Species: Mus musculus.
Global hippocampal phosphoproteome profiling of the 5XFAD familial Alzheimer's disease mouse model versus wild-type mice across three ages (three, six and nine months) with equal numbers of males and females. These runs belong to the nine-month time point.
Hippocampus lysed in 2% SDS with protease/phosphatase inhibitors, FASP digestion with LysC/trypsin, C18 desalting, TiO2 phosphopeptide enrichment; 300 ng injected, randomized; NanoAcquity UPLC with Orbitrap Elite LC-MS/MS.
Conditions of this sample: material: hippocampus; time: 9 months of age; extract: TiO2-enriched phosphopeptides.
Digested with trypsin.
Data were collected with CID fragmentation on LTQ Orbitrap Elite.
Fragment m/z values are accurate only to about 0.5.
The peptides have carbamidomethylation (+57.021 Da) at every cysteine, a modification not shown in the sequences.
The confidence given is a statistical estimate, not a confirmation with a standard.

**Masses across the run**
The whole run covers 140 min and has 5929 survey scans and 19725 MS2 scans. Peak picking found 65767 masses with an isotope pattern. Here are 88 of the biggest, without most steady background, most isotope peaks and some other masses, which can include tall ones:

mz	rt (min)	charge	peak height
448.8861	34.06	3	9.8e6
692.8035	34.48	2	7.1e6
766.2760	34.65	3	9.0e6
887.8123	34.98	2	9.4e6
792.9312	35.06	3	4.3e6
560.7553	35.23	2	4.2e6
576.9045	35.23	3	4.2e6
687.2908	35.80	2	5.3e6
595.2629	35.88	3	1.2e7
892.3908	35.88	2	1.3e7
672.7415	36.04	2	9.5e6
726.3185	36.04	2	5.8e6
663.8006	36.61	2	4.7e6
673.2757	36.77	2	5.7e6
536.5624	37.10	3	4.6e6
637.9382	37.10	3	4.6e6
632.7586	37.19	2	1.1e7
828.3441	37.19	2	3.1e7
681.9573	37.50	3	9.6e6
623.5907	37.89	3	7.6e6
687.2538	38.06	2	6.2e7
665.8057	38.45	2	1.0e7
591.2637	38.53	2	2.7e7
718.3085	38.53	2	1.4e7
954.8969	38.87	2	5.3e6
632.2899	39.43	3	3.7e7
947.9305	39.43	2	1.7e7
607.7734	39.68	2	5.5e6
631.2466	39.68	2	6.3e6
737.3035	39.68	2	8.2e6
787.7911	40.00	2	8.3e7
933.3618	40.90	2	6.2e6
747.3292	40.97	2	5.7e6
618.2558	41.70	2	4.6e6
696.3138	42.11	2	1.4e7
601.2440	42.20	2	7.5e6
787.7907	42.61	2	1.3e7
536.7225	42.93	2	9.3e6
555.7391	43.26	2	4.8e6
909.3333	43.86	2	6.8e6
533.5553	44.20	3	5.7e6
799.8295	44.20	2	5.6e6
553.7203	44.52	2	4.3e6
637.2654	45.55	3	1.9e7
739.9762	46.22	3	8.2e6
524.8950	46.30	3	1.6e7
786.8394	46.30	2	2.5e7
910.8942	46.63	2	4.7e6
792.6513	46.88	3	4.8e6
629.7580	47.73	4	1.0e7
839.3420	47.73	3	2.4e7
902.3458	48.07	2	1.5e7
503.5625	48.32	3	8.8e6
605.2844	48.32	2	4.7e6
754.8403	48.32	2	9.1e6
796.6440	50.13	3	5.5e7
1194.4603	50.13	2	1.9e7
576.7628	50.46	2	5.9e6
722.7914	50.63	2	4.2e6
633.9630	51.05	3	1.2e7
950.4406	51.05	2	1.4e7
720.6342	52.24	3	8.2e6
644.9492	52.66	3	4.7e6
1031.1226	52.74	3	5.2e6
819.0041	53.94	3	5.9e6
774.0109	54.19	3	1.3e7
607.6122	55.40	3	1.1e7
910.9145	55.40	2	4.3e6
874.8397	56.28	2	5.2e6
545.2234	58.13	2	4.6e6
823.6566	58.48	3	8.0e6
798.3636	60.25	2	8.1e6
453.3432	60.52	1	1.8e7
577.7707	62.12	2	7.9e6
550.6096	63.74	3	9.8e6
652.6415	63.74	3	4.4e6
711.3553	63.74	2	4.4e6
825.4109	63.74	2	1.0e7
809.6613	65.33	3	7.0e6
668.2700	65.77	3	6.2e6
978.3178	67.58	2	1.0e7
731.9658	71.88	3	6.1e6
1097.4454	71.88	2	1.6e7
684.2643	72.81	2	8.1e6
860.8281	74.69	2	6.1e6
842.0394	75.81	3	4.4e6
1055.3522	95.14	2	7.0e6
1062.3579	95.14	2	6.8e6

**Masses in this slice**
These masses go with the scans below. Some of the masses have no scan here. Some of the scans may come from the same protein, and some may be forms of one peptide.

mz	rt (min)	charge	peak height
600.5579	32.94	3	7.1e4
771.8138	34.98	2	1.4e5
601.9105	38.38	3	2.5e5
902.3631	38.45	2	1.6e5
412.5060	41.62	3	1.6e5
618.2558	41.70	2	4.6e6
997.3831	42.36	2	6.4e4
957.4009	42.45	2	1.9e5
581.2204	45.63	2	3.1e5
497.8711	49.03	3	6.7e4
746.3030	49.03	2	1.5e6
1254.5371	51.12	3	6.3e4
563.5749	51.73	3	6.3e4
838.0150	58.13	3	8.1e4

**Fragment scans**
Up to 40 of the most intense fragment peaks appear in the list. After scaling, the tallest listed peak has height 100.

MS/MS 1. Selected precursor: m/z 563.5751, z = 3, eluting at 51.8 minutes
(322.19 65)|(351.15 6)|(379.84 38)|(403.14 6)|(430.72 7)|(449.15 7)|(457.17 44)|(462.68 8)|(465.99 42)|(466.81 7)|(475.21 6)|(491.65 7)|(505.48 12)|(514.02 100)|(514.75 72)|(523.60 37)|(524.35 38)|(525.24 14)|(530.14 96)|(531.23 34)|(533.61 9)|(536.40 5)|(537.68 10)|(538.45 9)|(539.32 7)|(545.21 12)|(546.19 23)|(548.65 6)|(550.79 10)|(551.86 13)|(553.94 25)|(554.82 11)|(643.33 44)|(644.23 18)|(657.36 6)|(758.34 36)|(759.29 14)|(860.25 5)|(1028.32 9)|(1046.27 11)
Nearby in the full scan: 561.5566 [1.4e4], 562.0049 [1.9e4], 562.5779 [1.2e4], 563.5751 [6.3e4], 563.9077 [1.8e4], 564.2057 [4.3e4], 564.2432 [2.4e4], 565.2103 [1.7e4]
Top candidate: M[Oxidation]S[Phospho]ESLDTADPAVTGAK [80%]; M[Oxidation]SES[Phospho]LDTADPAVTGAK [20%]
Positional isomers that this scan does not fully resolve.
From: Ras-related protein Rab-3A (Rab3a, P63011)
What each peak is for the first candidate:
- y(5), 475.21
- y(7), 643.33
- y(7) 2+, 322.19
- y(8), 758.34
- y(8) 2+, 379.84
- b(7), 860.25
- b(7) 2+, 430.72
- b(9), 1046.27
- b(12) 2+, 657.36
- y(10) 2+ or b(8) 2+, 465.99
- b(9) 2+ or y(11) 2+, 523.60
- y(6) or b(5)-H3PO4, 546.19
- b(9)-H2O or y(11)-NH3, 1028.32

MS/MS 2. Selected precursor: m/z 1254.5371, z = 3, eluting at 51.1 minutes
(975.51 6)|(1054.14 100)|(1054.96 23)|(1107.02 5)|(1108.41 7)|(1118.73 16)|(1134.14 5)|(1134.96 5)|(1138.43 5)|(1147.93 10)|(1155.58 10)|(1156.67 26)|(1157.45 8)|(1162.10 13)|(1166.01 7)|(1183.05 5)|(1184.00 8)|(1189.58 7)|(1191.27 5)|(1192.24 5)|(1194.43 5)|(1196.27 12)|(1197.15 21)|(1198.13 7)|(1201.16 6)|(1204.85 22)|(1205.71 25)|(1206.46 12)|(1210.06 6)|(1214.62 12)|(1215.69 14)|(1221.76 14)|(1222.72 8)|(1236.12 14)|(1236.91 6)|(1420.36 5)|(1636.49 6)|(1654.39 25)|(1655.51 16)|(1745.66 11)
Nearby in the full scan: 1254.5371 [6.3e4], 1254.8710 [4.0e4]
Top candidate: EGAEPGGS[Phospho]EGDEATASEPPDAQGAQQPAASSASASAAAPR as its M+1 isotope [50%]; EGAEPGGSEGDEAT[Phospho]ASEPPDAQGAQQPAASSASASAAAPR as its M+1 isotope [10%]; something else [40%]
Positional isomers that this scan does not fully resolve.
From: Coiled-coil domain-containing protein 177 (Ccdc177, Q3UHB8), if the peptide is right
What each peak is for the first candidate:
- y(11), 975.51
- y(14), 1214.62
- y(23) 2+, 1054.14
- y(24) 2+, 1118.73
- y(25) 2+, 1162.10
- b(17), 1654.39
- b(25) 2+, 1210.06
- b(38) 2+, 1745.66
- b(15)-H2O, 1420.36
- b(17)-H2O, 1636.49
- b(25)-H2O 2+, 1201.16
- prec-H3PO4 3+, 1221.76
- b(17) 13C, 1655.51

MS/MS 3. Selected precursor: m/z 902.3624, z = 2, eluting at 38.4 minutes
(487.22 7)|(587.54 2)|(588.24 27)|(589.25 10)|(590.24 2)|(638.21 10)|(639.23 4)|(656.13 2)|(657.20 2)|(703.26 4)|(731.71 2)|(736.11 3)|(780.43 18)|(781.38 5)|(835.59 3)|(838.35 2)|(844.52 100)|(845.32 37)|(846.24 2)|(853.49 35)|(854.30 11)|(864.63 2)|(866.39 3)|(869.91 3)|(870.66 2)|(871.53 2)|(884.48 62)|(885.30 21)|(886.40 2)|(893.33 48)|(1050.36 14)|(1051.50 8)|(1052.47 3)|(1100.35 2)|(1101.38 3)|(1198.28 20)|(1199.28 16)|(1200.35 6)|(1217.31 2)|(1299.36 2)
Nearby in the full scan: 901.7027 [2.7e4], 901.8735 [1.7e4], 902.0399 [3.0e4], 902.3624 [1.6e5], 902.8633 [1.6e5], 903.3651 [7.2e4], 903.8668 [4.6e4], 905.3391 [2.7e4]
Top candidate: EDGRES[Phospho]PSYDTPSQR [95%]
From: Sodium bicarbonate cotransporter 3 (Slc4a7, Q8BTY2)
What each peak is:
- y(4), 487.22
- y(5), 588.24
- y(6), 703.26
- y(7), 866.39
- y(9), 1050.36
- y(13) 2+, 780.43
- b(9), 1101.38
- b(6)-H3PO4, 656.13
- b(6)-H2O, 736.11
- b(10)-H2O, 1198.28
- b(11)-H2O, 1299.36
- prec-H3PO4 2+, 853.49
- prec-H2O 2+, 893.33
- y(5) 13C, 589.25
- y(9) 13C, 1051.50

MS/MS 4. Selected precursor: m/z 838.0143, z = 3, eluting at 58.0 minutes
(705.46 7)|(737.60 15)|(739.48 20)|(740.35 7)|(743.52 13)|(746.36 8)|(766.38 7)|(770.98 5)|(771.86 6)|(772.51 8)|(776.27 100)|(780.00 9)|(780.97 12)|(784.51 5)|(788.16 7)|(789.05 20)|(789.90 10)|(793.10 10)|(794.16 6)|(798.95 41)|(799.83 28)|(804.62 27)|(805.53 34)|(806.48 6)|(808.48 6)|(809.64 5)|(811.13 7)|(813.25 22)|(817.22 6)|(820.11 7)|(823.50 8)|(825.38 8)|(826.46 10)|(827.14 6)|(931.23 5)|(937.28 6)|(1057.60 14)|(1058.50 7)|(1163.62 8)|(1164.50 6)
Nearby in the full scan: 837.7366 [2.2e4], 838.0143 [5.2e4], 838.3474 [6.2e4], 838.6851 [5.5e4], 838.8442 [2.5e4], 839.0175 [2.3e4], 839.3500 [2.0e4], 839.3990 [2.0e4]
Top candidate: GEPDPERSS[Phospho]PPM[Oxidation]LSADDAEYPR [40%]; GEPDPERS[Phospho]SPPM[Oxidation]LSADDAEYPR [10%]; GEPDPERSSPPM[Oxidation]LS[Phospho]ADDAEYPR [5%]; something else [45%]
Positional isomers that this scan does not fully resolve.
From: SRC kinase signaling inhibitor 1 (Srcin1, Q9QWI6), if the peptide is right
What each peak is for the first candidate:
- y(13) 2+, 739.48
- y(18) 2+, 1057.60
- y(20) 2+, 1163.62
- y(20) 3+, 776.27
- b(14) 2+, 789.05
- b(9)-H3PO4, 937.28
- b(14)-H2O 2+, 780.00
- prec-H3PO4 3+, 805.53

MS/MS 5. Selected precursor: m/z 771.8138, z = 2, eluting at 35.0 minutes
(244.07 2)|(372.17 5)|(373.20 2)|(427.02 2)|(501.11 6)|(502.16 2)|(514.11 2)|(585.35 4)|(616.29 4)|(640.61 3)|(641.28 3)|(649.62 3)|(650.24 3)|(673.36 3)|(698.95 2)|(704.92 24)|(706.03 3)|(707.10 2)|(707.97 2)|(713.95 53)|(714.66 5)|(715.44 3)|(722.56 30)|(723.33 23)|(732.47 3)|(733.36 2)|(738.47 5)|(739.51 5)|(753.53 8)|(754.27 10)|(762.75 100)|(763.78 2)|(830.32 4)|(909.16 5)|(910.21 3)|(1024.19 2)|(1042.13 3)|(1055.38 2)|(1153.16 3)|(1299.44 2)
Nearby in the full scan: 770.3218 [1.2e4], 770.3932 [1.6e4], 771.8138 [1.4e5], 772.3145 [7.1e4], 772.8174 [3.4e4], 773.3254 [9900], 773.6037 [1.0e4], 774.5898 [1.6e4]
Top candidate: EDEAS[Phospho]TDVDEKPK [70%]; EDEAST[Phospho]DVDEKPK [30%]
Positional isomers that this scan does not fully resolve.
From: Monocarboxylate transporter 1 (Slc16a1, P53986)
What each peak is for the first candidate:
- y(2), 244.07
- y(3), 372.17
- y(5), 616.29
- y(7), 830.32
- y(10) 2+, 585.35
- b(9), 1042.13
- b(11), 1299.44
- b(5)-H3PO4, 514.11
- b(8)-H2O, 909.16
- b(9)-H2O, 1024.19
- b(10)-H2O, 1153.16
- prec-H3PO4 2+, 722.56
- prec-H2O 2+, 762.75
- y(3) 13C, 373.20

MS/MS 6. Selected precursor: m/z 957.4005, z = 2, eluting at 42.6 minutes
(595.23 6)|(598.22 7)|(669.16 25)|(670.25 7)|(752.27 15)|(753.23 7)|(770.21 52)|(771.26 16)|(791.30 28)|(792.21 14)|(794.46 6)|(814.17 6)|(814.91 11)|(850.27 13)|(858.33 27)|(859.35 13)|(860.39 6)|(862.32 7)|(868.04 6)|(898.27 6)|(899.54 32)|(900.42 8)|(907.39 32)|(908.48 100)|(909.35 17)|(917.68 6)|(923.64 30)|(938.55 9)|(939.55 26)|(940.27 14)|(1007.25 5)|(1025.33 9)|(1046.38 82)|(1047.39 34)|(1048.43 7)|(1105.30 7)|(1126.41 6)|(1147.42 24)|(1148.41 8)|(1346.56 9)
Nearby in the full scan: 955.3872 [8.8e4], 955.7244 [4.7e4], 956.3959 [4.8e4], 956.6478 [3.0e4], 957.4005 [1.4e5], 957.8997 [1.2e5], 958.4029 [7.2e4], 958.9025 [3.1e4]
Top candidate: VEGS[Phospho]N[Deamidated]GAATPSAPVCGSGSK [85%]; something else [15%]
From: SRC kinase signaling inhibitor 1 (Srcin1, Q9QWI6)
What each peak is:
- y(6), 595.23
- y(8), 791.30
- y(9), 862.32
- y(11), 1046.38
- y(12), 1147.42
- y(15), 1346.56
- y(17) 2+, 814.91
- b(9), 868.04
- y(18)-H3PO4 2+, 794.46
- b(7)-H3PO4, 598.22
- b(8)-H3PO4, 669.16
- b(9)-H3PO4, 770.21
- b(9)-H2O, 850.27
- b(12)-H3PO4, 1025.33
- b(12)-H2O, 1105.30
- prec-H3PO4 2+, 908.48
- b(8)-H3PO4 13C, 670.25
- b(9)-H3PO4 13C, 771.26
- y(8) 13C, 792.21
- y(11) 13C, 1047.39
- y(12) 13C, 1148.41

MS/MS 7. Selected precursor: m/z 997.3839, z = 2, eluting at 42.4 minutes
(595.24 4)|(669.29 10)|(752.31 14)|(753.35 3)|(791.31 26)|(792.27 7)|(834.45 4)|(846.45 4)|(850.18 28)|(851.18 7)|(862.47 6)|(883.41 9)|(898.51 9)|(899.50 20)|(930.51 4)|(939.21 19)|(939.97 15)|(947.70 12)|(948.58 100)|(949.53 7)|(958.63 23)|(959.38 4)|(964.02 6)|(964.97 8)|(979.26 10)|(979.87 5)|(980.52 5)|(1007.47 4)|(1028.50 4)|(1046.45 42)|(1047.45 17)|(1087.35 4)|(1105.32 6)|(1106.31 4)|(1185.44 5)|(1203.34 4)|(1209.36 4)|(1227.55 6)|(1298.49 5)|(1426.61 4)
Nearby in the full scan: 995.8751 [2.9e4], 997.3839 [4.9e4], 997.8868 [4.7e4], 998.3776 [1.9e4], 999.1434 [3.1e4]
Relative to scan 6, this peptide measures about 79.97 Da heavier. Shared peaks include that scan's y(6), y(8), y(9) and y(11). Shifted by that mass: scan 6's y(12) to 1227.55, y(15) to 1426.61.
Top candidate: VEGS[Phospho]N[Deamidated]GAAT[Phospho]PSAPVCGSGSK [90%]
From: SRC kinase signaling inhibitor 1 (Srcin1, Q9QWI6)
What each peak is:
- y(6), 595.24
- y(8), 791.31
- y(9), 862.47
- y(11), 1046.45
- y(12), 1227.55
- y(13), 1298.49
- y(15), 1426.61
- y(18) 2+, 883.41
- b(12), 1203.34
- y(18)-H3PO4 2+, 834.45
- b(8)-H3PO4, 669.29
- b(9)-H3PO4, 850.18
- b(12)-H3PO4, 1105.32
- b(12)-H2O, 1185.44
- prec-H3PO4 2+, 948.58
- y(8) 13C, 792.27
- b(9)-H3PO4 13C, 851.18
- y(11) 13C, 1047.45
- b(12)-H3PO4 13C, 1106.31

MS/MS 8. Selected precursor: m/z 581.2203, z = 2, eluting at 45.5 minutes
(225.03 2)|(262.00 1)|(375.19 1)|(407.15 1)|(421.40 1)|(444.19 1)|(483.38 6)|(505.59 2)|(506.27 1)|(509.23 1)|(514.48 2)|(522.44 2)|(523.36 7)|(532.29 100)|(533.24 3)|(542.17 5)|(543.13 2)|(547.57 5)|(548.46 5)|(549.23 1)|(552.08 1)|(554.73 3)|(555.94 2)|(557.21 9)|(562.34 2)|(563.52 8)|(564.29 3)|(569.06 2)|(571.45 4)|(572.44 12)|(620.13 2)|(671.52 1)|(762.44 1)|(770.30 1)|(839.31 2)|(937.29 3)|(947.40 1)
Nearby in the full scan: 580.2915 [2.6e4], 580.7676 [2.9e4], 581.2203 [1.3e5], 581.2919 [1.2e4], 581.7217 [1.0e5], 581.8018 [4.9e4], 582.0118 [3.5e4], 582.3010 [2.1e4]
Top candidate: SHS[Phospho]LDS[Phospho]LSR [90%]
From: Coiled-coil domain-containing protein 177 (Ccdc177, Q3UHB8)
What each peak is:
- y(3), 375.19
- y(4), 542.17
- y(7), 937.29
- b(5), 620.13
- y(4)-H3PO4, 444.19
- y(7)-H3PO4, 839.31
- b(4)-H3PO4, 407.15
- prec-H3PO4 2+, 532.29
- prec-H2O 2+, 572.44
- y(4) 13C, 543.13

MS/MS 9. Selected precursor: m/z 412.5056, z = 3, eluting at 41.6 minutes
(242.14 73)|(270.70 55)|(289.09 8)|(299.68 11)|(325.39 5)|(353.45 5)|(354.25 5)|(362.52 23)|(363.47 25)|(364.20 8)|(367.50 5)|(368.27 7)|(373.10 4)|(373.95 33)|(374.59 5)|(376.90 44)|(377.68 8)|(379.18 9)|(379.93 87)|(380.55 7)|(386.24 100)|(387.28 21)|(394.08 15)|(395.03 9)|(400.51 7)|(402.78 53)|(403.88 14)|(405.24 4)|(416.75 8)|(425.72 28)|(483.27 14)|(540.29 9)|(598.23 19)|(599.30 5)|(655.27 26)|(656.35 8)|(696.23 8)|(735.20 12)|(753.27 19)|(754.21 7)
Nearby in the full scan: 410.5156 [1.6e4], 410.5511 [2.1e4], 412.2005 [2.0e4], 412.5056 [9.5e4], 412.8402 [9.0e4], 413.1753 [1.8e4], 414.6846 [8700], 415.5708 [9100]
Top candidate: GGLS[Phospho]DGEGPPGGR [99%]
From: Synaptic vesicle glycoprotein 2A (Sv2a, Q9JIS5)
What each peak is:
- y(3), 289.09
- y(4), 386.24
- y(5), 483.27
- y(5) 2+, 242.14
- y(6), 540.29
- y(6) 2+, 270.70
- b(7), 696.23
- b(8), 753.27
- b(7)-H3PO4, 598.23
- b(7)-H3PO4 2+, 299.68
- b(8)-H3PO4, 655.27
- b(8)-H2O, 735.20
- b(9)-H2O 2+, 416.75
- b(9)-H3PO4 2+ or b(8) 2+, 376.90
- prec-H3PO4 3+, 379.93
- y(4) 13C, 387.28
- b(7)-H3PO4 13C, 599.30
- b(8)-H3PO4 13C, 656.35
- b(8) 13C, 754.21

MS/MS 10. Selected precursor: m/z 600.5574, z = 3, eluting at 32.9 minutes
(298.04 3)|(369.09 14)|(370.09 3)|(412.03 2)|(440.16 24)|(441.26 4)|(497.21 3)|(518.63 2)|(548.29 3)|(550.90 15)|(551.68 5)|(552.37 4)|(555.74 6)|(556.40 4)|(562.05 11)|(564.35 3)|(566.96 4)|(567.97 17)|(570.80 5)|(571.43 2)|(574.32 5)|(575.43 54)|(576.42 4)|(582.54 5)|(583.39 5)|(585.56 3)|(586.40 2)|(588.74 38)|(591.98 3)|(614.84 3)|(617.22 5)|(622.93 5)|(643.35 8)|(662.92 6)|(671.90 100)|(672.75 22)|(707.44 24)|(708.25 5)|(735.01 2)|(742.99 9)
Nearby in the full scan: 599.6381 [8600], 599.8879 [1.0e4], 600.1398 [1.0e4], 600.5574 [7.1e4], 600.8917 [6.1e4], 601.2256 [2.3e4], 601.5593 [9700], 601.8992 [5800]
Top candidate: EGEAAGGDHETESTS[Phospho]DK [40%]; EGEAAGGDHETES[Phospho]TSDK [25%]; EGEAAGGDHETEST[Phospho]SDK [15%]; EGEAAGGDHET[Phospho]ESTSDK [10%]
Positional isomers that this scan does not fully resolve.
From: Phosphatidate cytidylyltransferase 1 (Cds1, P98191)
What each peak is for the first candidate:
- y(5), 617.22
- y(10) 2+, 614.84
- y(11) 2+, 643.35
- y(12) 2+, 671.90
- y(13) 2+, 707.44
- y(14) 2+, 742.99
- y(12)-H3PO4 2+, 622.93
- b(4)-H2O, 369.09
- b(6)-H2O, 497.21
- b(5)-H2O or y(8)-H3PO4 2+, 440.16
- prec-H3PO4 3+, 567.97
- b(4)-H2O 13C, 370.09

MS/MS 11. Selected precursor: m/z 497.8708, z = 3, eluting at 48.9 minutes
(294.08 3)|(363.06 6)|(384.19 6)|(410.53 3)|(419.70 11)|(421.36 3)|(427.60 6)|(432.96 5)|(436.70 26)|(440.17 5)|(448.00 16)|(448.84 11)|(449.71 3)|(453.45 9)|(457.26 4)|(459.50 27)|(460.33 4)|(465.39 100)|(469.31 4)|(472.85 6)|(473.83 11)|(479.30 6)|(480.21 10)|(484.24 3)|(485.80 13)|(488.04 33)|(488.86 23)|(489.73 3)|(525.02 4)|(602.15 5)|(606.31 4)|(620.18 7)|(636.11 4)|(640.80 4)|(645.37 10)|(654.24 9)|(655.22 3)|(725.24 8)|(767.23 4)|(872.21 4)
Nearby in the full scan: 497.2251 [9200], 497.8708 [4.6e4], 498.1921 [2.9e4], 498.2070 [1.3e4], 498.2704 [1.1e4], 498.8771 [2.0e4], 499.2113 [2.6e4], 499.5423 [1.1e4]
Top candidate: DSGSSSVFAES[Phospho]PGGK [90%]
From: SRC kinase signaling inhibitor 1 (Srcin1, Q9QWI6)
What each peak is:
- y(6), 654.24
- y(7), 725.24
- y(7) 2+, 363.06
- y(8), 872.21
- y(8) 2+, 436.70
- y(13) 2+, 645.37
- b(7), 620.18
- b(8), 767.23
- b(8) 2+, 384.19
- b(9) 2+, 419.70
- b(10) 2+, 484.24
- prec-H3PO4 3+, 465.39
- y(6) 13C, 655.22

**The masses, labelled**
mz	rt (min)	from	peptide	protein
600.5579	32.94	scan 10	EGEAAGGDHETESTS[Phospho]DK (site uncertain)	Cds1
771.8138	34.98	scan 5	EDEAS[Phospho]TDVDEKPK (site uncertain)	Slc16a1
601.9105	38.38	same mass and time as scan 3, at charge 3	EDGRES[Phospho]PSYDTPSQR	Slc4a7
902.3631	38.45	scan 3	EDGRES[Phospho]PSYDTPSQR	Slc4a7
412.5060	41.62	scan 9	GGLS[Phospho]DGEGPPGGR	Sv2a
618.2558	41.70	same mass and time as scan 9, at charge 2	GGLS[Phospho]DGEGPPGGR	Sv2a
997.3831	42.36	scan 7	VEGS[Phospho]N[Deamidated]GAAT[Phospho]PSAPVCGSGSK	Srcin1
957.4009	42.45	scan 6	VEGS[Phospho]N[Deamidated]GAATPSAPVCGSGSK	Srcin1
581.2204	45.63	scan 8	SHS[Phospho]LDS[Phospho]LSR	Ccdc177
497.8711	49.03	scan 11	DSGSSSVFAES[Phospho]PGGK	Srcin1
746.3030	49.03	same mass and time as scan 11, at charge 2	DSGSSSVFAES[Phospho]PGGK	Srcin1
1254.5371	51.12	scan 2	EGAEPGGS[Phospho]EGDEATASEPPDAQGAQQPAASSASASAAAPR as its M+1 isotope (only a guess)	Ccdc177, if the peptide is right
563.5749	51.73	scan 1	M[Oxidation]S[Phospho]ESLDTADPAVTGAK (site uncertain)	Rab3a
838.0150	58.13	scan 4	GEPDPERSS[Phospho]PPM[Oxidation]LSADDAEYPR (only a guess)	Srcin1, if the peptide is right

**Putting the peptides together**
- Scans 6, 7 and 11: 2 peptides of SRC kinase signaling inhibitor 1 (Srcin1, Q9QWI6). These scans cover residues 578-592 and 667-686 of its 1250 residues. Scan 4 may belong here too.